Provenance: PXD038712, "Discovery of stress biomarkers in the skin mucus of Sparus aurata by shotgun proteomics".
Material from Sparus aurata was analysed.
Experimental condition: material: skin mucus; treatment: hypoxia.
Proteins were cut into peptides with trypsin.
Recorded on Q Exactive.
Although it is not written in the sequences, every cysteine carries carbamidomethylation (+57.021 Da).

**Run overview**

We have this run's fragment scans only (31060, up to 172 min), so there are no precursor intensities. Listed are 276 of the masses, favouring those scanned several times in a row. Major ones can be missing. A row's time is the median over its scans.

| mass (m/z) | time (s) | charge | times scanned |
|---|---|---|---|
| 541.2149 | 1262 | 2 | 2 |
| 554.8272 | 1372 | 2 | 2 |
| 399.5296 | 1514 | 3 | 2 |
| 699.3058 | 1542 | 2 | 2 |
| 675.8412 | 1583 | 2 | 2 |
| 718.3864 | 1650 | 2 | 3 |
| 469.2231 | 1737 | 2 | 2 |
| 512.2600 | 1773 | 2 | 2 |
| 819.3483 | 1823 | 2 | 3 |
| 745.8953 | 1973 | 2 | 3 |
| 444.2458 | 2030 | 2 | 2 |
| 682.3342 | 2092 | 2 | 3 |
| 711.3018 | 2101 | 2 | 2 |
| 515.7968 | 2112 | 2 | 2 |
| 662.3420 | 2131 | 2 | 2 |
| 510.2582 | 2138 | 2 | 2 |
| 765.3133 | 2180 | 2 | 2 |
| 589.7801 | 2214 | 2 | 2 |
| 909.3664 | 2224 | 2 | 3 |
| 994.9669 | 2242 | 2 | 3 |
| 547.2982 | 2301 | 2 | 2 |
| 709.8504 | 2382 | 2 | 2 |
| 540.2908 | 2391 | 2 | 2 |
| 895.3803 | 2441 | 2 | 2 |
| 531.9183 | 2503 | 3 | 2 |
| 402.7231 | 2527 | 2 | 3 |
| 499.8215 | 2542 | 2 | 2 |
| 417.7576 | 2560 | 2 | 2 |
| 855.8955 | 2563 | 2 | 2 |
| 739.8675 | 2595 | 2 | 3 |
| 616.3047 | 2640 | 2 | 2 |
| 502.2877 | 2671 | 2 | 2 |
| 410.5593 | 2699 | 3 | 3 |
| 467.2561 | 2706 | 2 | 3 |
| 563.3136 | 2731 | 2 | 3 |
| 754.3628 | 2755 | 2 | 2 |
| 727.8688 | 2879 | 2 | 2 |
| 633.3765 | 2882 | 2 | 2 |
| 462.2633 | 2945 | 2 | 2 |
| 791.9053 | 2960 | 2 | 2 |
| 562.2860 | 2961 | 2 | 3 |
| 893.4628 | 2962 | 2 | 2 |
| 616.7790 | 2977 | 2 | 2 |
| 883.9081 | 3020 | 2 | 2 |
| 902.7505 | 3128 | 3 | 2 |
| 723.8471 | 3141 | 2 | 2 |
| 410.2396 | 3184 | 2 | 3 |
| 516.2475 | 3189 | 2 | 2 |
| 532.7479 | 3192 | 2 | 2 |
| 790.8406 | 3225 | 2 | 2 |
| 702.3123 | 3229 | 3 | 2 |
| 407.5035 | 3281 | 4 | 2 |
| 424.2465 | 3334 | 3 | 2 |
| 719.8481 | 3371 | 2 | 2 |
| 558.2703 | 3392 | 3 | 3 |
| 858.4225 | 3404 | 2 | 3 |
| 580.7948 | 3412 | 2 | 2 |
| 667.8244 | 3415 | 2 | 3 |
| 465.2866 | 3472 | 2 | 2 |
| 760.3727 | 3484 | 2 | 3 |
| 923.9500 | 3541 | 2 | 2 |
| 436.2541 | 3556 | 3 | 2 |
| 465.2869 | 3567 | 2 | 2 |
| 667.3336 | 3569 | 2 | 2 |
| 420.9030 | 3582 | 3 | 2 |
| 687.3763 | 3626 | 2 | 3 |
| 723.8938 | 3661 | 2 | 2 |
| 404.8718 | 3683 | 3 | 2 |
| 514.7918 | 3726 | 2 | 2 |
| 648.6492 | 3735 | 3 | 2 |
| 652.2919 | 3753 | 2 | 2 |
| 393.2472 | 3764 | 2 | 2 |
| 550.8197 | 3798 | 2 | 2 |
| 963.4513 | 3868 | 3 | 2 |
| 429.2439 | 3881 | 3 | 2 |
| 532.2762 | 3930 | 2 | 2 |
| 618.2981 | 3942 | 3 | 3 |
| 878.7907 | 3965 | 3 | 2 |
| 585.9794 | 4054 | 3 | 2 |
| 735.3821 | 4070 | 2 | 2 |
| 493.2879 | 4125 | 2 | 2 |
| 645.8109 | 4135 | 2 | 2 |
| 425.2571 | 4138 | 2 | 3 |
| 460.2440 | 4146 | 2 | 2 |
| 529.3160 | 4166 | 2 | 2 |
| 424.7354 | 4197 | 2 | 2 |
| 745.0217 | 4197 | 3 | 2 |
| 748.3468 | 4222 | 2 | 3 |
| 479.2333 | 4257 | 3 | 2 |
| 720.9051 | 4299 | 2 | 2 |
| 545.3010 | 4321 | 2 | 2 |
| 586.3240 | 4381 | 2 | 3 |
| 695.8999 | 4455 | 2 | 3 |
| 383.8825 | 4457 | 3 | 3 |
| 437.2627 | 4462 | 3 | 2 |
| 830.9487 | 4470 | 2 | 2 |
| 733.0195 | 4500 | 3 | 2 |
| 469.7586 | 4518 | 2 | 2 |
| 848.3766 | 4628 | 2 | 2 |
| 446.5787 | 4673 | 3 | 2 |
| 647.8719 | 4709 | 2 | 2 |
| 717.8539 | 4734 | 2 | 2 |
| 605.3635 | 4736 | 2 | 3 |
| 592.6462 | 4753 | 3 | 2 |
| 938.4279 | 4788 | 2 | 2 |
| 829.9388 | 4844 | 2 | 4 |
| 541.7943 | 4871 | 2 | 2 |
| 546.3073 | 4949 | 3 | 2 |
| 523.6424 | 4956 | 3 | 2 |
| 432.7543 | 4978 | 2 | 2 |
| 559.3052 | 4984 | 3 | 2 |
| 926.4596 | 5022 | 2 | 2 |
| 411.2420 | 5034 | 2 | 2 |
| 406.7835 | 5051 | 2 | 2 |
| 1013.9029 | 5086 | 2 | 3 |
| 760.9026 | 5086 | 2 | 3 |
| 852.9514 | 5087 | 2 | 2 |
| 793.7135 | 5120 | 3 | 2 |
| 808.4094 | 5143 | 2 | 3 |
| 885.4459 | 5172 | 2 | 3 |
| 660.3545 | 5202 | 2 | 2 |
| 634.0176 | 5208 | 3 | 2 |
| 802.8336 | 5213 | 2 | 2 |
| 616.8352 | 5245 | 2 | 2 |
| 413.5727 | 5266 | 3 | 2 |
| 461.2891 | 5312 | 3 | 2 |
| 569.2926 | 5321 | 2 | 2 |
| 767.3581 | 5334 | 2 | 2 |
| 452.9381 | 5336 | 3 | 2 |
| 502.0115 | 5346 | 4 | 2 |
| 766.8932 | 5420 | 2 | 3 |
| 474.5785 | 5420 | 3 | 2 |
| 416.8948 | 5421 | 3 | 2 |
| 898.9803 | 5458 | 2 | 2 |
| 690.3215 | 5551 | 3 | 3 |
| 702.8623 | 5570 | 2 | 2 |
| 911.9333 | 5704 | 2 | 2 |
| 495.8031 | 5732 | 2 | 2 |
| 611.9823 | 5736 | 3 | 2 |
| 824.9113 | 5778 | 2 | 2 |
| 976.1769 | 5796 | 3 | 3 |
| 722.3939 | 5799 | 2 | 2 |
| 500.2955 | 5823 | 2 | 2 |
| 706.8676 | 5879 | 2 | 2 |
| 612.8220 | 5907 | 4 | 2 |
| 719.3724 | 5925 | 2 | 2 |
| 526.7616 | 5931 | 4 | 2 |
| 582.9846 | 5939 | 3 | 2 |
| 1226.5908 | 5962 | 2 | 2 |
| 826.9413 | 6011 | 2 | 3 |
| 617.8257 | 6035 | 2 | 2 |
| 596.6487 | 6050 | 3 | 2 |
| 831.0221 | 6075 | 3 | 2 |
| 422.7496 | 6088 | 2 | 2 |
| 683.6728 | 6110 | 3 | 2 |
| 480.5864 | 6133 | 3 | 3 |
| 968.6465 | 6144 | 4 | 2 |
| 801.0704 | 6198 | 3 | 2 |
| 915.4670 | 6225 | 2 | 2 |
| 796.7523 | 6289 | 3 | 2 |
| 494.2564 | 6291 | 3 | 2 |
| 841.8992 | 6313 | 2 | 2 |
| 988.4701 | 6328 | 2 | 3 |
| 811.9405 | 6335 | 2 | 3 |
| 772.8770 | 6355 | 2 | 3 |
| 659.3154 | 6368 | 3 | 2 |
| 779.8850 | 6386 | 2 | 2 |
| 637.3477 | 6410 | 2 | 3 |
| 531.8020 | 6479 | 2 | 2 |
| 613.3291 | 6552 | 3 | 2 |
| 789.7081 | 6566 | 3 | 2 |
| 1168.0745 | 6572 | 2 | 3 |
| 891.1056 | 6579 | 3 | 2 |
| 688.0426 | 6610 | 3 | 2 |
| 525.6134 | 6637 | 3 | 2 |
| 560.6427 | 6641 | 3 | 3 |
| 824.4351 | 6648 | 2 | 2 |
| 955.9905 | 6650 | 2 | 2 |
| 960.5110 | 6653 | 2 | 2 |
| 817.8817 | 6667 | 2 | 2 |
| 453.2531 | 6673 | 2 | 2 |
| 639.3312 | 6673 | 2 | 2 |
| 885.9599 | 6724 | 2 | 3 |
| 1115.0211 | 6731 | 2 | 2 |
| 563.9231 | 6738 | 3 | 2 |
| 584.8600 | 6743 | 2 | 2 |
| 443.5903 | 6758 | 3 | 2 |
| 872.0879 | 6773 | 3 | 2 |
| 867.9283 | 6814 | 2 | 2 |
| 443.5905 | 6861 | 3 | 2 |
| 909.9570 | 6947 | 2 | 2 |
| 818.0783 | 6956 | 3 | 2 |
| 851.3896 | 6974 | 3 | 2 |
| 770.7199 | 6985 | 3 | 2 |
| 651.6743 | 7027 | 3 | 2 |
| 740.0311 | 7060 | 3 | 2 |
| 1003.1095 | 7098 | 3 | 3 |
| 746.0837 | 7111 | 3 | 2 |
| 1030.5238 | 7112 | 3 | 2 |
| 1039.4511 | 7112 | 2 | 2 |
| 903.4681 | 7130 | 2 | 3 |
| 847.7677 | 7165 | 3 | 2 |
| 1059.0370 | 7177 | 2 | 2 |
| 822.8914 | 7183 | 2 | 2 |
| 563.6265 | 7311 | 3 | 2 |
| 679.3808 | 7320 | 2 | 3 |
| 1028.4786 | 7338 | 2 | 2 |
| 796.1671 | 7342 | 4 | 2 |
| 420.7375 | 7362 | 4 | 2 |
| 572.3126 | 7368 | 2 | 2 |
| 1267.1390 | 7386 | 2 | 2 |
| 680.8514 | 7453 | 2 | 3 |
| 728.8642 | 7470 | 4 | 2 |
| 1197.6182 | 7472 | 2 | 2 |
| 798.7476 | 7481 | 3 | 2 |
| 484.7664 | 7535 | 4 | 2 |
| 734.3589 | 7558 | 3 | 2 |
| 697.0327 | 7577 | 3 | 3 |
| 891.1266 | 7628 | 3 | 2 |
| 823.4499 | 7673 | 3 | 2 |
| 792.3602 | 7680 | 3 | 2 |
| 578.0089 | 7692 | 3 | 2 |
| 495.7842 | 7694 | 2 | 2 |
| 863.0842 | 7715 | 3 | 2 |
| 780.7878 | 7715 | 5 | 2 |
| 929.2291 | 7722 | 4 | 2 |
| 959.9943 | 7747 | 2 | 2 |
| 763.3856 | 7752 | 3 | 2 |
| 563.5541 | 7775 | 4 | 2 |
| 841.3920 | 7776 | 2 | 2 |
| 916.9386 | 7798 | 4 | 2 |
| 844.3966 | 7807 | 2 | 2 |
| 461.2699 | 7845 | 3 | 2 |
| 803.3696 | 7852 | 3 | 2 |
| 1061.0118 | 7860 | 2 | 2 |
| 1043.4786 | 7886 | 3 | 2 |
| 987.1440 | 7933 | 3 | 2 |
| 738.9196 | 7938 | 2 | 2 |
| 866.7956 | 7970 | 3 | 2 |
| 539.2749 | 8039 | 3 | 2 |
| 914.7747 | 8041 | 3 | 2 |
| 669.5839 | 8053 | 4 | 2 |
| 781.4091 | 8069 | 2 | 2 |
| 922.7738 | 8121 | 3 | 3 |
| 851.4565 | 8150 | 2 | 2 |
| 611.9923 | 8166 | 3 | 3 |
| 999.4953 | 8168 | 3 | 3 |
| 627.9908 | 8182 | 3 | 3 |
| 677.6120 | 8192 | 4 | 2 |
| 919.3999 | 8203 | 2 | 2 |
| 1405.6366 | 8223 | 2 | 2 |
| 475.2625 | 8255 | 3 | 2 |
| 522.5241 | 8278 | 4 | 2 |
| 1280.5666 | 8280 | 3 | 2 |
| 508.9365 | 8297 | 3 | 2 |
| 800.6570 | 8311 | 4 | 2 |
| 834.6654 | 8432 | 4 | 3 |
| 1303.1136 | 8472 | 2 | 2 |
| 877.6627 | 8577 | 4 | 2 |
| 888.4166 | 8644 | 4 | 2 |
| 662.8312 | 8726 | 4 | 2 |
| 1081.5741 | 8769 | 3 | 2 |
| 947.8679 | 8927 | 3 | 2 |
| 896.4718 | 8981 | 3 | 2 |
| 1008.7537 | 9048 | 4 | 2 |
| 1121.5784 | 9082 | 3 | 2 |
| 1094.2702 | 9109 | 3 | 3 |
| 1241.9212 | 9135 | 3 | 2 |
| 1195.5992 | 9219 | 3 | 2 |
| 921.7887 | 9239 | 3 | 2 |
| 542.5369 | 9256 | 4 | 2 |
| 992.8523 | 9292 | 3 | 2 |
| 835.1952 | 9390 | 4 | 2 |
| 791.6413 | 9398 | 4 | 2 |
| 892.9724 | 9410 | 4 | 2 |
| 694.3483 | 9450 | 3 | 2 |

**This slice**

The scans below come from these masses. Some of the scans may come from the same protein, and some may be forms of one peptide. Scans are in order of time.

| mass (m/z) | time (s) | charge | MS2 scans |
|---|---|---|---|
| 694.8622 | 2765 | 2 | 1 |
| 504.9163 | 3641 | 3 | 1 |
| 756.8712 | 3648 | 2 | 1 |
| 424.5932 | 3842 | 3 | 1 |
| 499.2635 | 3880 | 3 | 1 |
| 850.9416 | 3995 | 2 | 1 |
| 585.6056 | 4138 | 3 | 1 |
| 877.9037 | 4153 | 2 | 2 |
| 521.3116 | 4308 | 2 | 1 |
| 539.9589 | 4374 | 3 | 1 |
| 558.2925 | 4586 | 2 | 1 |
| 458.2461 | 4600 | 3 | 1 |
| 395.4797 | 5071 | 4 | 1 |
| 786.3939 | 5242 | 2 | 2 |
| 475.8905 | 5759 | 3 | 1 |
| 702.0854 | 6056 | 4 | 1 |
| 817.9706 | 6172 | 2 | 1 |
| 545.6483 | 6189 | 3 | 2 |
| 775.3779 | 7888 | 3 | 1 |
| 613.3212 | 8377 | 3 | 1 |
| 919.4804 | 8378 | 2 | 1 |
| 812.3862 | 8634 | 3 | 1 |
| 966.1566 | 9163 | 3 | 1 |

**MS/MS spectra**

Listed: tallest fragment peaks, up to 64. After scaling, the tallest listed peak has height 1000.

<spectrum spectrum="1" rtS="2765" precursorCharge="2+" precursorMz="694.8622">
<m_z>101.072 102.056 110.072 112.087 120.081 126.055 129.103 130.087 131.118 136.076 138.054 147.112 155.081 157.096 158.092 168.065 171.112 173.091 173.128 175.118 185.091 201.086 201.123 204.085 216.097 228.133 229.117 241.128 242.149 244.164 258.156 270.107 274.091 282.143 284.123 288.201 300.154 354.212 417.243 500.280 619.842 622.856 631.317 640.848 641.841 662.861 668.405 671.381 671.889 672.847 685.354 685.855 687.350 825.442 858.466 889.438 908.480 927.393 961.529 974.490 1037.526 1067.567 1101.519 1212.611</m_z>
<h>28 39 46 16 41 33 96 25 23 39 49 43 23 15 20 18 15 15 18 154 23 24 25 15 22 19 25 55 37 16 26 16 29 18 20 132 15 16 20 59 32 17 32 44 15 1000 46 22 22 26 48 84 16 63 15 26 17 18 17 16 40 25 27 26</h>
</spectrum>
Peak identities: {"175.12": "y1", "288.20": "y2", "417.24": "y3", "889.44": "y7", "258.16": "b2", "500.28": "b4", "1101.52": "b9", "158.09": "y1-NH3", "825.44": "y7-CH4SO", "1067.57": "y9-CH4SO", "241.13": "b2-NH3", "354.21": "b3-NH3", "908.48": "b8-CH4SO", "1037.53": "b9-CH4SO", "662.86": "precursor-CH4SO++", "685.86": "precursor-H2O++", "102.06": "imm E", "112.09": "imm R-NH3"}
Peptide candidates:
* TRLEPVM(ox)EELR (very high, 99%)

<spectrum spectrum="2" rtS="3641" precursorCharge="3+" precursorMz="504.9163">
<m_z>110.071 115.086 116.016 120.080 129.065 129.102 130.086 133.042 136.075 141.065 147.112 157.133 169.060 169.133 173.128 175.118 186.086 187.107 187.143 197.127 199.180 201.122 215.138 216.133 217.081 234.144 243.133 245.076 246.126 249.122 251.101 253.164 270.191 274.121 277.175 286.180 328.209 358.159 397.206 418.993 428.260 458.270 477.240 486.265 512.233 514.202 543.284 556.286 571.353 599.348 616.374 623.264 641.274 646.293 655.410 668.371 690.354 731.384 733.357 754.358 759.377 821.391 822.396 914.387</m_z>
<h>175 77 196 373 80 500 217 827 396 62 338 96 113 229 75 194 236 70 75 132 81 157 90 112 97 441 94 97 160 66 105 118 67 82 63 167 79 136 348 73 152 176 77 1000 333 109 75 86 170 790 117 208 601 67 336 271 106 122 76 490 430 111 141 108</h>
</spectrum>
Peak identities: {"147.11": "y1", "234.14": "y2", "397.21": "y3", "512.23": "y4", "641.27": "y5", "754.36": "y6", "914.39": "y7", "270.19": "b2", "486.27": "b4", "599.35": "b5", "759.38": "b6", "129.10": "y1-H2O", "130.09": "y1-NH3", "216.13": "y2-H2O", "623.26": "y5-H2O", "253.16": "b2-NH3", "458.27": "a4", "571.35": "a5", "731.38": "a6", "215.14": "internal-EL-CO", "217.08": "internal-SE", "243.13": "internal-EL", "245.08": "internal-ED", "246.13": "internal-LC-CO", "251.10": "internal-YS", "274.12": "internal-LC", "358.16": "internal-LED", "133.04": "imm C(cam)", "136.08": "imm Y"}
Peptide candidates:
* LRSELCLEDYSK (very high, 99%)
Looks chimeric with: GQMFDVGPR, charge 2, m/z 503.74; its peaks: y1 175.12, b2 186.09, y4 428.26, y5 543.28, y6 690.35, y7 821.39

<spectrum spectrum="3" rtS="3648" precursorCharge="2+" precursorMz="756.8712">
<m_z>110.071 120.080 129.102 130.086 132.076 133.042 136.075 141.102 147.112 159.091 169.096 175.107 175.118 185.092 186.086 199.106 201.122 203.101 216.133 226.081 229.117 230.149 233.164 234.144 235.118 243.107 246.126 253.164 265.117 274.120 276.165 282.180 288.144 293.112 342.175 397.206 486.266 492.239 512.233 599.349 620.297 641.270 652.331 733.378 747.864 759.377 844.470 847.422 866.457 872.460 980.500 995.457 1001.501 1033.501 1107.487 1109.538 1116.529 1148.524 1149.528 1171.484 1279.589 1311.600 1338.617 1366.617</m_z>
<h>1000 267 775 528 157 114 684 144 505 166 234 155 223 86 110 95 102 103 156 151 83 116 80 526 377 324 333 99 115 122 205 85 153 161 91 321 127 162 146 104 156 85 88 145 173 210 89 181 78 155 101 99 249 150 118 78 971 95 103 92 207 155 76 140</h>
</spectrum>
The same neutral mass as scan 2, in a different charge state and at about the same time. Shared peaks include that scan's b4, b5, b6, y1, y2, y3, y4 and y5.
Peak identities: {"147.11": "y1", "234.14": "y2", "397.21": "y3", "512.23": "y4", "641.27": "y5", "486.27": "b4", "599.35": "b5", "759.38": "b6", "872.46": "b7", "1001.50": "b8", "1116.53": "b9", "1279.59": "b10", "1366.62": "b11", "129.10": "y1-H2O", "130.09": "y1-NH3", "216.13": "y2-H2O", "253.16": "b2-NH3", "844.47": "a7", "747.86": "precursor-H2O++", "133.04": "imm C(cam)", "136.08": "imm Y"}
Peptide candidates:
* LRSELCLEDYSK (very high, 99%)
Looks chimeric with: HPALTKPENEDWNLQSETR, charge 3, m/z 755.70; its peaks: y1 175.12, b2 235.12, y2 276.17, y4 492.24, y5 620.30, y6 733.38, y7 847.42, y8 1033.50, y9 1148.52

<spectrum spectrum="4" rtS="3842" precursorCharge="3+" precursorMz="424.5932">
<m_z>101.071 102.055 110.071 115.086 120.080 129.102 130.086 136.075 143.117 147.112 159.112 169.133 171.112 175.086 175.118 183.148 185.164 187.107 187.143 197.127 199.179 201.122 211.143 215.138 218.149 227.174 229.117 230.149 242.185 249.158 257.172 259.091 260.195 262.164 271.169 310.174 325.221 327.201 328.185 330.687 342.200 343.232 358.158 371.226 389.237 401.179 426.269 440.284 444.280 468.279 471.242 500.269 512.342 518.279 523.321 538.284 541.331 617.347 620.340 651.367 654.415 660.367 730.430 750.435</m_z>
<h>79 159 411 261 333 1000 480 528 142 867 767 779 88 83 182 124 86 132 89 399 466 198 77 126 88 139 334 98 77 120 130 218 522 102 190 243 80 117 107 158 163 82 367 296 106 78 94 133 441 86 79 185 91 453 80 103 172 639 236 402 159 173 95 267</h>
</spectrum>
Peak identities: {"147.11": "y1", "260.20": "y2", "389.24": "y3", "518.28": "y4", "617.35": "y5", "730.43": "y6", "230.15": "b2", "343.23": "b3", "444.28": "b4", "541.33": "b5", "271.17": "b5++", "654.42": "b6", "129.10": "y1-H2O", "130.09": "y1-NH3", "242.19": "y2-H2O", "371.23": "y3-H2O", "500.27": "y4-H2O", "325.22": "b3-H2O", "426.27": "b4-H2O", "523.32": "b5-H2O", "262.16": "b5-H2O++", "342.20": "internal-LVE", "358.16": "internal-VEE", "440.28": "internal-KITP", "471.24": "internal-LVEE", "102.06": "imm E"}
Peptide candidates:
* TKITPLVEEIK isolated at M+1 (very high, 99%)

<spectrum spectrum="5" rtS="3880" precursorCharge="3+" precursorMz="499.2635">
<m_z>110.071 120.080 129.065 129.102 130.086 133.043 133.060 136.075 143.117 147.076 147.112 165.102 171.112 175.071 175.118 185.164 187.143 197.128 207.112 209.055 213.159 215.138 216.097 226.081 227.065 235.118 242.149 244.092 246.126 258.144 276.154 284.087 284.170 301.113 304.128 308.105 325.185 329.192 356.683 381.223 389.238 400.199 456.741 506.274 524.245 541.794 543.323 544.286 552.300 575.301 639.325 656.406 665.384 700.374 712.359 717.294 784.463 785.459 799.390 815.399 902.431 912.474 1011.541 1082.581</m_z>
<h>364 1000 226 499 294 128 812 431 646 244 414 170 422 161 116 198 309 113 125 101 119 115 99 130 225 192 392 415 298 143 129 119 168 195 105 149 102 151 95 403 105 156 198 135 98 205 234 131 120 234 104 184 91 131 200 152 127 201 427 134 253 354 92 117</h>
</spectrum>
Peak identities: {"147.11": "y1", "276.15": "y2", "389.24": "y3", "575.30": "y5", "712.36": "y6", "356.68": "y6++", "799.39": "y7", "400.20": "y7++", "912.47": "y8", "456.74": "y8++", "1011.54": "y9", "506.27": "y9++", "1082.58": "y10", "541.79": "y10++", "244.09": "b2", "301.11": "b3", "129.10": "y1-H2O", "130.09": "y1-NH3", "258.14": "y2-H2O", "226.08": "b2-H2O", "227.07": "b2-NH3", "284.09": "b3-NH3", "216.10": "a2", "242.15": "internal-GIA", "110.07": "imm H"}
Peptide candidates:
* DQGIAVLSHGELEK (very high, 99%)

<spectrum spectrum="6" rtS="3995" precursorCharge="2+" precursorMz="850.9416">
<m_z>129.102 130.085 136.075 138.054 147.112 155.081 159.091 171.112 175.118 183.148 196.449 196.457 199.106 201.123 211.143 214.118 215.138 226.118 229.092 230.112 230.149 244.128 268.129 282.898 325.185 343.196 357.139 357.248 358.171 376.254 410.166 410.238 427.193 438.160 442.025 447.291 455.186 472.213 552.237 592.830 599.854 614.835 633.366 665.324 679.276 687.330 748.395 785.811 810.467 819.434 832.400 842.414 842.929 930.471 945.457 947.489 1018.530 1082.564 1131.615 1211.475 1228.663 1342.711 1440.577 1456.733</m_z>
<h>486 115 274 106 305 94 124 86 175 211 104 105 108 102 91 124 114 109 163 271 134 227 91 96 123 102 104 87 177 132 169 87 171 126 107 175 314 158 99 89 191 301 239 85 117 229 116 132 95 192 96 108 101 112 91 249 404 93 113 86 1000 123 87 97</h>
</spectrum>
Peak identities: {"147.11": "y1", "376.25": "y3", "447.29": "y4", "633.37": "y5", "748.40": "y6", "819.43": "y7", "947.49": "y8", "1018.53": "y9", "1131.62": "y10", "1228.66": "y11", "614.84": "y11++", "1342.71": "y12", "244.13": "b3", "358.17": "b4", "472.21": "b5", "129.10": "y1-H2O", "130.09": "y1-NH3", "930.47": "y8-NH3", "226.12": "b3-H2O", "455.19": "b5-NH3", "552.24": "b6-NH3", "665.32": "b7-NH3", "183.15": "internal-PL-CO", "211.14": "internal-PL", "214.12": "internal-VN", "229.09": "internal-NN", "230.15": "internal-TK", "325.19": "internal-NPL", "410.24": "internal-PLAQ", "159.09": "imm W"}
Peptide candidates:
* SGVNNPLAQADWATKK isolated at M+1 (very high, 99%)

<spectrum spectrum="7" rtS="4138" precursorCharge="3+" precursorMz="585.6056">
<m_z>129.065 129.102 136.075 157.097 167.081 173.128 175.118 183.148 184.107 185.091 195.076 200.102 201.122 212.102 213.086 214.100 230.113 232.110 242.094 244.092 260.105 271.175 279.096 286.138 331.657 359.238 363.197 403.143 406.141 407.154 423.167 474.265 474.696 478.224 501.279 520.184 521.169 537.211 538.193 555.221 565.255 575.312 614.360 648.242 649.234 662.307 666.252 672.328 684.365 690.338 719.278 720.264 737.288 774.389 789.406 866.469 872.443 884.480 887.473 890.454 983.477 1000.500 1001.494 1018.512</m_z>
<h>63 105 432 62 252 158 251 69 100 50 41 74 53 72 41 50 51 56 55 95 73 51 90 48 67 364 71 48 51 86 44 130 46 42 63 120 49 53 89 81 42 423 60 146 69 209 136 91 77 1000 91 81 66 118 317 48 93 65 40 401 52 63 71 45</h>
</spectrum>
Peak identities: {"175.12": "y1", "359.24": "y3", "474.27": "y4", "575.31": "y5", "690.34": "y6", "789.41": "y7", "890.45": "y8", "1018.51": "y9", "260.11": "b2", "423.17": "b3", "538.19": "b4", "666.25": "b5", "737.29": "b6", "271.18": "y2-NH3", "672.33": "y6-H2O", "872.44": "y8-H2O", "1000.50": "y9-H2O", "1001.49": "y9-NH3", "242.09": "b2-H2O", "406.14": "b3-NH3", "520.18": "b4-H2O", "521.17": "b4-NH3", "648.24": "b5-H2O", "719.28": "b6-H2O", "720.26": "b6-NH3", "232.11": "a2", "173.13": "internal-TV-CO", "200.10": "internal-QA", "201.12": "internal-TV", "212.10": "internal-QT-H2O", "230.11": "internal-QT", "244.09": "internal-DQ", "279.10": "internal-YD", "403.14": "internal-DTDA", "407.15": "internal-YDQ", "136.08": "imm Y"}
Peptide candidates:
* QMYDQAQTVDTDALR (very high, 99%)

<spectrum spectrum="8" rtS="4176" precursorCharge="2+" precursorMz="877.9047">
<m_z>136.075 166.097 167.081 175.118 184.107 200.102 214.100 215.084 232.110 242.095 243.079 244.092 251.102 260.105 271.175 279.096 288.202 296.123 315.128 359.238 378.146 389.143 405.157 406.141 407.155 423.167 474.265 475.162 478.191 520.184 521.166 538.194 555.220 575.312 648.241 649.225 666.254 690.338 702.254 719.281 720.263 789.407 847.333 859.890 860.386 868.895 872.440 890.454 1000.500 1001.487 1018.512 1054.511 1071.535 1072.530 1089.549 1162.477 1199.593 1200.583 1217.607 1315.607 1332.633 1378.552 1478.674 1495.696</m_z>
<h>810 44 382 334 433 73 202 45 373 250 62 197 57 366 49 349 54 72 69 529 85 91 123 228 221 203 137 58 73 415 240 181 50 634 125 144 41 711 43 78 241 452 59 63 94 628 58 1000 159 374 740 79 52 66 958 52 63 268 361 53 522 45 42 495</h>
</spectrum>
The same neutral mass as scan 7, at another charge. The peaks in common include that scan's y1, y3, y4, y5, y6, y7, y8 and y9.
Peak identities: {"175.12": "y1", "288.20": "y2", "359.24": "y3", "474.27": "y4", "575.31": "y5", "690.34": "y6", "789.41": "y7", "890.45": "y8", "1018.51": "y9", "1089.55": "y10", "1217.61": "y11", "1332.63": "y12", "1495.70": "y13", "260.11": "b2", "423.17": "b3", "538.19": "b4", "666.25": "b5", "271.18": "y2-NH3", "872.44": "y8-H2O", "1000.50": "y9-H2O", "1001.49": "y9-NH3", "1071.54": "y10-H2O", "1072.53": "y10-NH3", "1199.59": "y11-H2O", "1200.58": "y11-NH3", "1315.61": "y12-NH3", "1478.67": "y13-NH3", "242.10": "b2-H2O", "243.08": "b2-NH3", "405.16": "b3-H2O", "406.14": "b3-NH3", "520.18": "b4-H2O", "521.17": "b4-NH3", "648.24": "b5-H2O", "649.23": "b5-NH3", "719.28": "b6-H2O", "720.26": "b6-NH3", "847.33": "b7-H2O", "1162.48": "b10-H2O", "1378.55": "b12-H2O", "232.11": "a2", "868.90": "precursor-H2O++", "200.10": "internal-QA", "244.09": "internal-DQ", "251.10": "internal-YD-CO", "279.10": "internal-YD", "315.13": "internal-DQA", "407.16": "internal-YDQ", "478.19": "internal-YDQA", "136.08": "imm Y"}
Peptide candidates:
* QMYDQAQTVDTDALR (very high, 99%)

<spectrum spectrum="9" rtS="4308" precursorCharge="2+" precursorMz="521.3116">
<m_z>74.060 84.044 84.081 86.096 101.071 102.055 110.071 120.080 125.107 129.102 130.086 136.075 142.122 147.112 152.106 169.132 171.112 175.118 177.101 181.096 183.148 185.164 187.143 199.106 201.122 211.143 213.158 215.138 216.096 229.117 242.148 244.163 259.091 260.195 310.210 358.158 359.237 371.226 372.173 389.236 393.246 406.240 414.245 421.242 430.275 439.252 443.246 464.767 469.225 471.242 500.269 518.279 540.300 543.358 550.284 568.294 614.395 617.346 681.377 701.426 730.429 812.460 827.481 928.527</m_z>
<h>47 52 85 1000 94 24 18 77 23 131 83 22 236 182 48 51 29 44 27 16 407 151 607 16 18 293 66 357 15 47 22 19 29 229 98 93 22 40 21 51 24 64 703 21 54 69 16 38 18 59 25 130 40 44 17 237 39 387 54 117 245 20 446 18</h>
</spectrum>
Peak identities: {"147.11": "y1", "260.20": "y2", "389.24": "y3", "518.28": "y4", "617.35": "y5", "730.43": "y6", "827.48": "y7", "414.25": "y7++", "928.53": "y8", "464.77": "y8++", "215.14": "b2", "129.10": "y1-H2O", "130.09": "y1-NH3", "371.23": "y3-H2O", "500.27": "y4-H2O", "187.14": "a2", "171.11": "internal-TP-CO", "181.10": "internal-TP-H2O", "183.15": "internal-PL-CO", "185.16": "internal-LV-CO", "199.11": "internal-TP", "201.12": "internal-VE-CO", "211.14": "internal-PL", "213.16": "internal-LV", "229.12": "internal-VE", "259.09": "internal-EE", "310.21": "internal-PLV", "358.16": "internal-VEE", "372.17": "internal-EEI", "439.25": "internal-PLVE", "471.24": "internal-LVEE", "568.29": "internal-PLVEE", "681.38": "internal-PLVEEI", "74.06": "imm T", "84.04": "imm E-H2O", "84.08": "imm K-NH3", "86.10": "imm L/I", "102.06": "imm E"}
Peptide candidates:
* ITPLVEEIK (very high, 99%)

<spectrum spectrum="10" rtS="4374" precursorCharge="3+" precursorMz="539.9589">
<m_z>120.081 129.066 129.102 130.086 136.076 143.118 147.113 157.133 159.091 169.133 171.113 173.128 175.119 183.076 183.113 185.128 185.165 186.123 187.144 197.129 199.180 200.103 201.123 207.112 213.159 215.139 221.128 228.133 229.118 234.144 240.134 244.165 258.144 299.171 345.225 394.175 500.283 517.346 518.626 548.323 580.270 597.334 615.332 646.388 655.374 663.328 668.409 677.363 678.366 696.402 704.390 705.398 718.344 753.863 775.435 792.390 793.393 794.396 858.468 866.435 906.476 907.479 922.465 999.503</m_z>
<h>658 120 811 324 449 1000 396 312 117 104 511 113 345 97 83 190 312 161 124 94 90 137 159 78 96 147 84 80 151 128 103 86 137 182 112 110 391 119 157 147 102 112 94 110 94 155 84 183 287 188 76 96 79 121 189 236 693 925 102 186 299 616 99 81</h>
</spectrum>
Against scan 1, the neutral mass is about 229.15 Da heavier. Shared peaks include scan 1's b4. Shifted by that mass: scan 1's y2 to 517.35 (y4 here), y3 to 646.39 (y5 here).
Peak identities: {"147.11": "y1", "517.35": "y4", "646.39": "y5", "775.44": "y6", "922.47": "y7", "186.12": "b3++", "500.28": "b4", "597.33": "b5", "299.17": "b5++", "696.40": "b6", "129.10": "y1-H2O", "130.09": "y1-NH3", "858.47": "y7-CH4SO", "668.41": "a6", "518.63": "precursor-CH4SO+++"}
Peptide candidates:
* TRLEPVM(ox)EELRTK (very high, 98%)

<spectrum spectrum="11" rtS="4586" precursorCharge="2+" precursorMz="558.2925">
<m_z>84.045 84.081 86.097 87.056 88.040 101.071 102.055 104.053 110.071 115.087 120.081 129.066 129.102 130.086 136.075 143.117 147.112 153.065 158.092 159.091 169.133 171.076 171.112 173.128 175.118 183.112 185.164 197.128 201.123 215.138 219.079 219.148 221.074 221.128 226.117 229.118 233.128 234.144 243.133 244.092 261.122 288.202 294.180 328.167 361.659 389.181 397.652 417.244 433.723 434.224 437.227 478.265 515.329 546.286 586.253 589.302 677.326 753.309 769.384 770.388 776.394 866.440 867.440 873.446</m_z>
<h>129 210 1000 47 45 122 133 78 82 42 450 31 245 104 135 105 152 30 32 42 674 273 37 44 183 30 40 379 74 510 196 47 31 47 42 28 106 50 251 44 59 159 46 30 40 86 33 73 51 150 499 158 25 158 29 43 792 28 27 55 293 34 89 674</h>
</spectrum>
Relative to scan 1, the neutral mass is about 273.14 Da lighter. Shared peaks include that scan's y1, y2 and y3.
Peak identities: {"175.12": "y1", "288.20": "y2", "417.24": "y3", "546.29": "y4", "677.33": "y5", "776.39": "y6", "873.45": "y7", "437.23": "y7++", "243.13": "b2", "158.09": "y1-NH3", "215.14": "a2", "169.13": "internal-PV-CO", "197.13": "internal-PV", "328.17": "internal-PVM", "586.25": "internal-PVMEE", "84.05": "imm E-H2O", "86.10": "imm L/I", "102.06": "imm E", "104.05": "imm M"}
Peptide candidates:
* LEPVMEELR (very high, 99%)

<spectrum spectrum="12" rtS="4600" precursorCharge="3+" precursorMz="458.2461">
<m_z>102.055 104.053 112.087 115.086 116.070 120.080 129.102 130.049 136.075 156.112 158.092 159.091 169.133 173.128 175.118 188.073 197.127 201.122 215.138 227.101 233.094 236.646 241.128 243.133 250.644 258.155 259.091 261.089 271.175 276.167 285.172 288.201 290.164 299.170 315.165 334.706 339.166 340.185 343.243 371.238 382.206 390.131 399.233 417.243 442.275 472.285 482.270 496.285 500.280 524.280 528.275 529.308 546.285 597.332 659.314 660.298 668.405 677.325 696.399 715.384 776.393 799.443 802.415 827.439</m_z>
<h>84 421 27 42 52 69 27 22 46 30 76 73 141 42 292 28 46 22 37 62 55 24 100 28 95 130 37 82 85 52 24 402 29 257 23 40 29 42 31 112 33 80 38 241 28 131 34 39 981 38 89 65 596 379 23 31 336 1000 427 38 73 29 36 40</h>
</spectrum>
Against scan 1, the neutral mass is about 15.99 Da lighter. Recurring here: scan 1's b2, b4, y1, y2 and y3.
Peak identities: {"175.12": "y1", "288.20": "y2", "417.24": "y3", "546.29": "y4", "677.33": "y5", "339.17": "y5++", "776.39": "y6", "258.16": "b2", "371.24": "b3", "500.28": "b4", "250.64": "b4++", "597.33": "b5", "299.17": "b5++", "696.40": "b6", "827.44": "b7", "158.09": "y1-NH3", "271.18": "y2-NH3", "399.23": "y3-H2O", "528.28": "y4-H2O", "659.31": "y5-H2O", "660.30": "y5-NH3", "241.13": "b2-NH3", "482.27": "b4-H2O", "290.16": "b5-H2O++", "343.24": "a3", "472.29": "a4", "668.41": "a6", "799.44": "a7", "169.13": "internal-PV-CO", "197.13": "internal-PV", "215.14": "internal-LE-CO", "227.10": "internal-EP", "233.09": "internal-ME-CO", "243.13": "internal-LE", "259.09": "internal-EE", "261.09": "internal-ME", "340.19": "internal-LEP", "390.13": "internal-MEE", "496.29": "internal-RLEP", "102.06": "imm E", "104.05": "imm M", "112.09": "imm R-NH3"}
Peptide candidates:
* TRLEPVMEELR (very high, 99%)

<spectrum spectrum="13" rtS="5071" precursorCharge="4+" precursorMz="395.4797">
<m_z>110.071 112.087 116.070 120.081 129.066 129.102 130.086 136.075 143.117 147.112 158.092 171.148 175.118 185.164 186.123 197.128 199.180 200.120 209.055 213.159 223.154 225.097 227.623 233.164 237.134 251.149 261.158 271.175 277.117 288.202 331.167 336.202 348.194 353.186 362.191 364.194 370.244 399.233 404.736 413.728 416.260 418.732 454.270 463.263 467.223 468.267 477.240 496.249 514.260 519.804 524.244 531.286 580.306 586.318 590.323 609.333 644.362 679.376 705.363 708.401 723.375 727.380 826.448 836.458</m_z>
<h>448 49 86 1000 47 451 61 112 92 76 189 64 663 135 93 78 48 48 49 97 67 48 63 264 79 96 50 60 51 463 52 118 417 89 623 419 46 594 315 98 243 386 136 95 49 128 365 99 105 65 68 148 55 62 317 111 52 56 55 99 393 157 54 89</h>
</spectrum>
Peak identities: {"175.12": "y1", "288.20": "y2", "416.26": "y3", "531.29": "y4", "129.07": "b2", "370.24": "b4", "586.32": "b6", "723.38": "b7", "362.19": "b7++", "836.46": "b8", "418.73": "b8++", "468.27": "b9++", "158.09": "y1-NH3", "271.18": "y2-NH3", "399.23": "y3-NH3", "200.12": "y3-NH3++", "514.26": "y4-NH3", "120.08": "b3-H2O++", "705.36": "b7-H2O", "353.19": "b7-H2O++", "185.16": "internal-LV-CO", "186.12": "internal-GK", "213.16": "internal-LV", "223.15": "internal-HL-CO", "225.10": "internal-SH", "251.15": "internal-HL", "467.22": "internal-LESH", "110.07": "imm H", "112.09": "imm R-NH3"}
Peptide candidates:
* AGKLESHLVLDQLR (very high, 99%)

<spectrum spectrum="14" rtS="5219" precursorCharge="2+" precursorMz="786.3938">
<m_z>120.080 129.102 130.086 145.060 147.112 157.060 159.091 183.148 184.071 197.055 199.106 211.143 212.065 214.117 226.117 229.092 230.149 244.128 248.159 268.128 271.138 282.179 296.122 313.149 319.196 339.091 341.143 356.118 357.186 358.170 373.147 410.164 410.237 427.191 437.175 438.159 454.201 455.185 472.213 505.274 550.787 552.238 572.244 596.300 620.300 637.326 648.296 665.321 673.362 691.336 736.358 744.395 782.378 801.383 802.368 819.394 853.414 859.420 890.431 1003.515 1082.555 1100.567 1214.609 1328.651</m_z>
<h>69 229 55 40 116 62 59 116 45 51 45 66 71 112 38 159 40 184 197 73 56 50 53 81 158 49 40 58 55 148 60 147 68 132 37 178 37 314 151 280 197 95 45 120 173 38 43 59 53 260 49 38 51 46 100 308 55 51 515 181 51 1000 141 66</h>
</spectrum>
Peak identities: {"147.11": "y1", "248.16": "y2", "319.20": "y3", "505.27": "y4", "620.30": "y5", "691.34": "y6", "819.39": "y7", "890.43": "y8", "1003.52": "y9", "1100.57": "y10", "550.79": "y10++", "1214.61": "y11", "1328.65": "y12", "145.06": "b2", "244.13": "b3", "358.17": "b4", "472.21": "b5", "129.10": "y1-H2O", "130.09": "y1-NH3", "230.15": "y2-H2O", "801.38": "y7-H2O", "802.37": "y7-NH3", "1082.56": "y10-H2O", "226.12": "b3-H2O", "341.14": "b4-NH3", "454.20": "b5-H2O", "455.19": "b5-NH3", "552.24": "b6-NH3", "665.32": "b7-NH3", "736.36": "b8-NH3", "183.15": "internal-PL-CO", "211.14": "internal-PL", "214.12": "internal-VN", "229.09": "internal-NN", "271.14": "internal-GVN", "282.18": "internal-PLA", "373.15": "internal-ADW", "410.24": "internal-PLAQ", "596.30": "internal-PLAQAD", "159.09": "imm W"}
Peptide candidates:
* SGVNNPLAQADWATK (very high, 99%)

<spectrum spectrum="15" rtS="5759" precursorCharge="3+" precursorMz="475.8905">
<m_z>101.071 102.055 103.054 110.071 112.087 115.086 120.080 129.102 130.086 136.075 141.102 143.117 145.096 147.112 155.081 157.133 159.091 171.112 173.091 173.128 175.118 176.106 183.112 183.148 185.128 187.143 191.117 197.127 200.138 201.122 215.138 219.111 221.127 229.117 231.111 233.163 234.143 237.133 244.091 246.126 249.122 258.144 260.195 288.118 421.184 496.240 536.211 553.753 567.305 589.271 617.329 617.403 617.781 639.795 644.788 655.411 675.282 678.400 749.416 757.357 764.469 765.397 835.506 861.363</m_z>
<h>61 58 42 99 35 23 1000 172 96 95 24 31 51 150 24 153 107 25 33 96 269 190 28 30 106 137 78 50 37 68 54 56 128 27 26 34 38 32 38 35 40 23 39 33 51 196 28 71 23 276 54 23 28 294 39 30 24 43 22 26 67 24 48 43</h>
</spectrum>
Peak identities: {"175.12": "y1", "421.18": "y3", "536.21": "y4", "496.24": "y7++", "553.75": "y8++", "589.27": "y9++", "639.80": "y10++", "249.12": "b2", "675.28": "y5-NH3", "861.36": "y6-NH3", "231.11": "b2-H2O", "221.13": "a2", "145.10": "internal-TA-CO", "155.08": "internal-TA-H2O", "173.09": "internal-TA", "201.12": "internal-DL-CO", "229.12": "internal-DL", "288.12": "internal-TAD", "112.09": "imm R-NH3", "120.08": "imm F", "159.09": "imm W"}
Peptide candidates:
* FTADLWRDMDR (very high, 99%)

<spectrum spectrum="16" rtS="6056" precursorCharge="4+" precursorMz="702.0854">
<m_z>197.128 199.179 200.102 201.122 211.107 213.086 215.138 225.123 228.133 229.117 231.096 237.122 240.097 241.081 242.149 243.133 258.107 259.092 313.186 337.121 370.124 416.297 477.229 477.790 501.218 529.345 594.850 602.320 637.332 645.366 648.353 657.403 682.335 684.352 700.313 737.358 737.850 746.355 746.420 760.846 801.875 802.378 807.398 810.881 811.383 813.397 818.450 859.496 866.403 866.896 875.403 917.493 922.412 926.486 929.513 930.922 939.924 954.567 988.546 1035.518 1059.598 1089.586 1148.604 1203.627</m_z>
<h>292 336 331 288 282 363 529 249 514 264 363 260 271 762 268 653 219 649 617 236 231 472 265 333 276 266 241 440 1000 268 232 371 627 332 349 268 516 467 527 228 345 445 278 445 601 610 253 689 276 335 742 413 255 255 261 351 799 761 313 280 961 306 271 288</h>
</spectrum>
Peak identities: {"416.30": "y3", "645.37": "y5", "746.42": "y6", "859.50": "y7", "988.55": "y8", "1089.59": "y9", "1203.63": "y10", "602.32": "y10++", "682.34": "y11++", "746.36": "y12++", "810.88": "y13++", "875.40": "y14++", "939.92": "y15++", "313.19": "b3", "684.35": "b6", "813.40": "b7", "926.49": "b8", "737.36": "y12-H2O++", "737.85": "y12-NH3++", "801.88": "y13-H2O++", "802.38": "y13-NH3++", "866.40": "y14-H2O++", "866.90": "y14-NH3++", "930.92": "y15-H2O++", "197.13": "internal-LT-H2O", "200.10": "internal-AQ", "213.09": "internal-TE-H2O", "215.14": "internal-LT", "225.12": "internal-LE-H2O", "231.10": "internal-TE", "240.10": "internal-EQ-H2O", "241.08": "internal-EE-H2O", "242.15": "internal-QL", "243.13": "internal-LE", "258.11": "internal-EQ", "259.09": "internal-EE", "501.22": "internal-LEEE", "811.38": "y13++ isotope"}
Peptide candidates:
* IAQLEEELEEEQCNTELTNDRLK isolated at M+1 (high, 90%)
Looks chimeric with: VQQAELHTGALPSIQAVALR, charge 3, m/z 701.40; its peaks: b2 228.13, y5 529.35, y6 657.40, y9 954.57, b10 1035.52, b11 1148.60

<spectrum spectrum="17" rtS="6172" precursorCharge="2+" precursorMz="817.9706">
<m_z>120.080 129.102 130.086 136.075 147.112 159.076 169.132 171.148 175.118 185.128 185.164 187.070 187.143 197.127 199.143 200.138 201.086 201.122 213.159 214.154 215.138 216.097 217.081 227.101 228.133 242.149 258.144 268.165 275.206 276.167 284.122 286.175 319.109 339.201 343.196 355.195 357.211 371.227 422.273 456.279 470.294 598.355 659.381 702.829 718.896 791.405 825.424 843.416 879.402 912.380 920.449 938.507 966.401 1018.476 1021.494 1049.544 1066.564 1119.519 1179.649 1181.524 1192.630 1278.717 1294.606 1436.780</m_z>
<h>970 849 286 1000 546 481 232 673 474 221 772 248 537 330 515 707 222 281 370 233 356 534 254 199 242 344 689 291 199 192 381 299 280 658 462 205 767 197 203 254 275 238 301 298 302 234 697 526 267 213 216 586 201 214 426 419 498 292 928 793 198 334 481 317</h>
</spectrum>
Peak identities: {"147.11": "y1", "275.21": "y2", "422.27": "y3", "825.42": "y7", "938.51": "y8", "1066.56": "y9", "1179.65": "y10", "1278.72": "y11", "1436.78": "y13", "718.90": "y13++", "199.14": "b2", "286.18": "b3", "357.21": "b4", "456.28": "b5", "129.10": "y1-H2O", "130.09": "y1-NH3", "1049.54": "y9-NH3", "268.17": "b3-H2O", "339.20": "b4-H2O", "171.15": "a2", "258.14": "internal-VSA", "371.23": "internal-SAVL", "120.08": "imm F"}
Peptide candidates:
* VVSAVLQLGNMTFKK (very high, 99%)

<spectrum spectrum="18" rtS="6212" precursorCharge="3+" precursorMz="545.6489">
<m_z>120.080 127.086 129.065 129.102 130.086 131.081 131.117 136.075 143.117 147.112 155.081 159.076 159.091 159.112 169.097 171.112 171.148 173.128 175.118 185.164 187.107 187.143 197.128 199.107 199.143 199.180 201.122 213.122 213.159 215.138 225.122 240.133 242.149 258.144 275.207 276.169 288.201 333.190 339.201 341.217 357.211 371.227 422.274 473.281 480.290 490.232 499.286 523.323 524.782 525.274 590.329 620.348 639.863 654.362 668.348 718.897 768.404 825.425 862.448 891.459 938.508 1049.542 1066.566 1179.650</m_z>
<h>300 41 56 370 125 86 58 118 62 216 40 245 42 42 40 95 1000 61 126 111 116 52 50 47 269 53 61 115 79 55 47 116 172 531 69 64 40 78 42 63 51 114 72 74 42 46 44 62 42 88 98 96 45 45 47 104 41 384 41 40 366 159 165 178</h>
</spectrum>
The same neutral mass as scan 17, at another charge. Shared peaks include scan 17's y1, y2, y3, y7, y8, y9, y10 and y13++.
Peak identities: {"147.11": "y1", "275.21": "y2", "422.27": "y3", "523.32": "y4", "654.36": "y5", "768.40": "y6", "825.43": "y7", "938.51": "y8", "1066.57": "y9", "1179.65": "y10", "590.33": "y10++", "639.86": "y11++", "718.90": "y13++", "199.14": "b2", "357.21": "b4", "129.10": "y1-H2O", "130.09": "y1-NH3", "1049.54": "y9-NH3", "524.78": "y9-H2O++", "525.27": "y9-NH3++", "339.20": "b4-H2O", "171.15": "a2", "131.08": "internal-SA-CO", "143.12": "internal-AV-CO", "159.08": "internal-SA", "159.11": "internal-VS-CO", "169.10": "internal-VS-H2O", "171.11": "internal-AV", "185.16": "internal-VL-CO", "187.11": "internal-VS", "213.16": "internal-VL", "240.13": "internal-VSA-H2O", "242.15": "internal-LQ", "258.14": "internal-VSA", "276.17": "internal-FK", "341.22": "internal-VLQ", "371.23": "internal-SAVL", "120.08": "imm F"}
Peptide candidates:
* VVSAVLQLGNMTFKK (very high, 99%)

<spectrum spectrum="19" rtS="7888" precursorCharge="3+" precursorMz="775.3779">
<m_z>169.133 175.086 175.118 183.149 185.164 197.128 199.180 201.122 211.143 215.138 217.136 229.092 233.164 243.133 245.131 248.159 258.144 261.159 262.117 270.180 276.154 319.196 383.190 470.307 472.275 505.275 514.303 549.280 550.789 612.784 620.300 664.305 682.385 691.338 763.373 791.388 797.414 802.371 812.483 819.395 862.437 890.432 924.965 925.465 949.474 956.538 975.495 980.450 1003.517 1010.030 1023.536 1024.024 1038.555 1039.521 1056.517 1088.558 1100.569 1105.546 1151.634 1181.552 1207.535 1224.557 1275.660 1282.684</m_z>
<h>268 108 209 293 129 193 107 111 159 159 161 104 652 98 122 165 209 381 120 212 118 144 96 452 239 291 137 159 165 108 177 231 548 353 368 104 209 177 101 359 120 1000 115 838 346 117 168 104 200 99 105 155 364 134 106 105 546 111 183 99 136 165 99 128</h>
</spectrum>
Against scan 14, this peptide measures about 752.34 Da heavier. Shared peaks include that scan's y4, y5, y6, y7, y8, y9, y10 and y10++. Moved by the same mass: that scan's b5 to 1224.56 (b11 here).
Peak identities: {"248.16": "y2", "319.20": "y3", "505.28": "y4", "620.30": "y5", "691.34": "y6", "819.40": "y7", "890.43": "y8", "1003.52": "y9", "1100.57": "y10", "550.79": "y10++", "261.16": "b2", "1224.56": "b11", "612.78": "b11++", "802.37": "y7-NH3", "1207.54": "b11-NH3", "233.16": "a2"}
Peptide candidates:
* FLYGDR(cit)SGVNNPLAQADWATK (moderate, 80%)
* FLYGDRSGVNN(deam)PLAQADWATK (very low, 5%)
* FLYGDRSGVN(deam)NPLAQADWATK (very low, 5%)
The site of the modification is ambiguous.

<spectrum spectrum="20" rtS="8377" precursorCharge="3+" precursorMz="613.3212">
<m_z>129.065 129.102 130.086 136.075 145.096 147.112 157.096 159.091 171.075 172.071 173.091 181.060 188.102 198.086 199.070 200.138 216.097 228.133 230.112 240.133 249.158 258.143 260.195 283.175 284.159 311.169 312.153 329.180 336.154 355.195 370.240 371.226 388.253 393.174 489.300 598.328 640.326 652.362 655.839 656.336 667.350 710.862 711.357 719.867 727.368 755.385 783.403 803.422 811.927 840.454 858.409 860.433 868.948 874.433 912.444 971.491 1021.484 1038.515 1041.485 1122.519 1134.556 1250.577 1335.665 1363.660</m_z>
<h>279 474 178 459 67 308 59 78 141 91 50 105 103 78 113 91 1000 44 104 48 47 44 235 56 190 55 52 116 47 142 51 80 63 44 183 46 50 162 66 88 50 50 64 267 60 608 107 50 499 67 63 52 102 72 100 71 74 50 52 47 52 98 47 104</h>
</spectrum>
Peak identities: {"147.11": "y1", "260.20": "y2", "388.25": "y3", "489.30": "y4", "652.36": "y5", "783.40": "y6", "912.44": "y7", "1041.49": "y8", "655.84": "y10++", "719.87": "y11++", "755.39": "y12++", "811.93": "y13++", "868.95": "y14++", "216.10": "b2", "329.18": "b3", "129.10": "y1-H2O", "130.09": "y1-NH3", "370.24": "y3-H2O", "371.23": "y3-NH3", "710.86": "y11-H2O++", "711.36": "y11-NH3++", "860.43": "y14-NH3++", "198.09": "b2-H2O", "199.07": "b2-NH3", "311.17": "b3-H2O", "312.15": "b3-NH3", "667.35": "b6-NH3", "1038.52": "b9-NH3", "188.10": "a2", "200.14": "internal-NL-CO", "228.13": "internal-NL", "230.11": "internal-TQ", "393.17": "internal-YTQ", "136.08": "imm Y", "656.34": "y10++ isotope"}
Peptide candidates:
* TNLAQRIEEMYTQIK (very high, 99%)

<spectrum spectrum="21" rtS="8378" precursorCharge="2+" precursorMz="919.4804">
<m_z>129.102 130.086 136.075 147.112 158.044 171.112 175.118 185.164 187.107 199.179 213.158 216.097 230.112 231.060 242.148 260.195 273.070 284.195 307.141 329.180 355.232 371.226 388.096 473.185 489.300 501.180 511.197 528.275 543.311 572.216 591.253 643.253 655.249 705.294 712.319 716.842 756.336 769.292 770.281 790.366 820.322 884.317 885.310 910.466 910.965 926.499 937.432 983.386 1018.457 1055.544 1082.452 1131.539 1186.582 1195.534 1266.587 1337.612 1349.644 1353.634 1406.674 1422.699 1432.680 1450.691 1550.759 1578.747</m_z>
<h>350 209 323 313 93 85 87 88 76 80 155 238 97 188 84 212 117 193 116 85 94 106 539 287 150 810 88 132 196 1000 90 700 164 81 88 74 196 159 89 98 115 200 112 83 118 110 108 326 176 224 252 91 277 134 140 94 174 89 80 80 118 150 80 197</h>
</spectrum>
Same neutral mass as scan 20, at another charge and at about the same time. Shared peaks include scan 20's b2, b3, y1, y2 and y4.
Peak identities: {"147.11": "y1", "260.20": "y2", "489.30": "y4", "216.10": "b2", "329.18": "b3", "528.28": "b5", "926.50": "b8", "1055.54": "b9", "1186.58": "b10", "1349.64": "b11", "1450.69": "b12", "1578.75": "b13", "129.10": "y1-H2O", "130.09": "y1-NH3", "371.23": "y3-NH3", "1432.68": "b12-H2O", "716.84": "b12-H2O++", "1422.70": "a12", "1550.76": "a13", "910.47": "precursor-H2O++", "910.97": "precursor-NH3++", "136.08": "imm Y"}
Peptide candidates:
* TNLAQRIEEMYTQIK (very high, 99%)

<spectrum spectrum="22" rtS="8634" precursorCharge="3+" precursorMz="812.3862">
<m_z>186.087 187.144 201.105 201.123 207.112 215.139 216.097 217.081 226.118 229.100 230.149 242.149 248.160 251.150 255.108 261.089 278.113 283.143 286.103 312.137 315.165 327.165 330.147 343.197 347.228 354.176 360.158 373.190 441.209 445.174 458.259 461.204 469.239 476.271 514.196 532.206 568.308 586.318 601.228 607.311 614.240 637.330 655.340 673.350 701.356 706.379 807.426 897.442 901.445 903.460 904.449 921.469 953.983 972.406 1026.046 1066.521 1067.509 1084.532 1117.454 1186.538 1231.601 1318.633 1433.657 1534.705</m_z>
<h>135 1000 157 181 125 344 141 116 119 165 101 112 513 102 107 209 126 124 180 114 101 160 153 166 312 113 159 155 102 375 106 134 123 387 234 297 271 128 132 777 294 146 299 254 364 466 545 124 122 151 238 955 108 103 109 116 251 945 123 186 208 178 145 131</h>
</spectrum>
Peak identities: {"248.16": "y2", "347.23": "y3", "476.27": "y4", "607.31": "y5", "706.38": "y6", "807.43": "y7", "921.47": "y8", "1084.53": "y9", "1231.60": "y10", "1318.63": "y11", "1433.66": "y12", "1534.71": "y13", "215.14": "b2", "343.20": "b3", "586.32": "b6", "673.35": "b7", "901.45": "b9", "230.15": "y2-H2O", "458.26": "y4-H2O", "903.46": "y8-H2O", "904.45": "y8-NH3", "1066.52": "y9-H2O", "1067.51": "y9-NH3", "469.24": "b5-H2O", "568.31": "b6-H2O", "655.34": "b7-H2O", "1186.54": "b12-H2O", "187.14": "a2", "186.09": "internal-QG", "201.11": "internal-PM-CO", "201.12": "internal-TV", "216.10": "internal-NT", "217.08": "internal-TD", "229.10": "internal-PM", "242.15": "internal-LQ", "261.09": "internal-ME", "278.11": "internal-YN", "312.14": "internal-PMT-H2O", "315.17": "internal-NTV", "330.15": "internal-PMT", "360.16": "internal-VME", "445.17": "internal-PMTD", "461.20": "internal-TVME", "532.21": "internal-PMTDS"}
Peptide candidates:
* TLQGSVSPMTDSFYNTVMEVTK (very high, 99%)

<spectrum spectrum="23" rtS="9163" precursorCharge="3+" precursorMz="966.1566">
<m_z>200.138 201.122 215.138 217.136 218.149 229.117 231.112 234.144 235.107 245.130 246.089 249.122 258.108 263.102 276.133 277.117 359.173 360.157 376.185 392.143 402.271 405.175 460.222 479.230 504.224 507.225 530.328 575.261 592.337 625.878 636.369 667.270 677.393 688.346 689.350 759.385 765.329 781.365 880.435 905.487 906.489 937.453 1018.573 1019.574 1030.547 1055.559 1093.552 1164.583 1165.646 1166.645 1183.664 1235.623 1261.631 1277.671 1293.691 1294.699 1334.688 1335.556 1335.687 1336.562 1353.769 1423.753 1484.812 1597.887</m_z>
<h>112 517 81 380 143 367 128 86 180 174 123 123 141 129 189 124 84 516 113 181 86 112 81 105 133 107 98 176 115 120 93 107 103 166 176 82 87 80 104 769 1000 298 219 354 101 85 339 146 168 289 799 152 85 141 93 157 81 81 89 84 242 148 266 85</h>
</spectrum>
Peak identities: {"1183.66": "y10", "592.34": "y10++", "1353.77": "y12", "677.39": "y12++", "1484.81": "y13", "1597.89": "y14", "229.12": "b2", "376.19": "b3", "1165.65": "y10-H2O", "1166.65": "y10-NH3", "201.12": "a2"}
Peptide candidates:
* DLFTETMDAFQIMGIPEEERIGLLK (high, 90%)

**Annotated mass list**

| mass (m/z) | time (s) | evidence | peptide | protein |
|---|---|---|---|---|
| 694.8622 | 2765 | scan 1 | TRLEPVM(ox)EELR | apoa1 |
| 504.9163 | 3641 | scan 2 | LRSELCLEDYSK | MYH9 |
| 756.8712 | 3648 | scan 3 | LRSELCLEDYSK | MYH9 |
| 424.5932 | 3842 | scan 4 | TKITPLVEEIK isolated at M+1 | apoa1 |
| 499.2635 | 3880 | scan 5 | DQGIAVLSHGELEK | MYH9 |
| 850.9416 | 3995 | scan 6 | SGVNNPLAQADWATKK isolated at M+1 | MYH9 |
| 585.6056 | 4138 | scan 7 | QMYDQAQTVDTDALR | apoa1 |
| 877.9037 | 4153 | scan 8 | QMYDQAQTVDTDALR | apoa1 |
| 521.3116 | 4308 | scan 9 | ITPLVEEIK | apoa1 |
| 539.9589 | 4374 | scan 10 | TRLEPVM(ox)EELRTK | apoa1 |
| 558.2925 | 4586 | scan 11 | LEPVMEELR | apoa1 |
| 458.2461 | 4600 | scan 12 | TRLEPVMEELR | apoa1 |
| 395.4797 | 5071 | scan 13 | AGKLESHLVLDQLR | MYH9 |
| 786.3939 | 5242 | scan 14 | SGVNNPLAQADWATK | MYH9 |
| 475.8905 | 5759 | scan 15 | FTADLWRDMDR | MYH9 |
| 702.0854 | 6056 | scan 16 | IAQLEEELEEEQCNTELTNDRLK isolated at M+1 | MYH9 |
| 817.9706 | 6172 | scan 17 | VVSAVLQLGNMTFKK | MYH9 |
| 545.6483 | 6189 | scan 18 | VVSAVLQLGNMTFKK | MYH9 |
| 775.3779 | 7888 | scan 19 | FLYGDR(cit)SGVNNPLAQADWATK (site uncertain) | MYH9 |
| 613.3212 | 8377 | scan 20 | TNLAQRIEEMYTQIK | apoa1 |
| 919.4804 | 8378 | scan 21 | TNLAQRIEEMYTQIK | apoa1 |
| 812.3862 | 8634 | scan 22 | TLQGSVSPMTDSFYNTVMEVTK | apoa1 |
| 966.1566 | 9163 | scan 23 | DLFTETMDAFQIMGIPEEERIGLLK | MYH9 |

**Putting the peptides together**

- Scans 1, 4, 7, 8, 9, 10, 11, 12, 20, 21 and 22: 8 peptides of Apolipoprotein A-I (apoa1, O42175). These scans cover residues 64-100, 159-171 and 218-243 of its 260 residues.
- Scans 2, 3, 5, 6, 13, 14, 15, 17, 18, 19 and 23: 9 peptides of Myosin-9 (MYH9, A0A671YFK1). These scans cover residues 7-28, 201-214, 293-304, 322-361, 612-622 and 684-697 of its 1960 residues.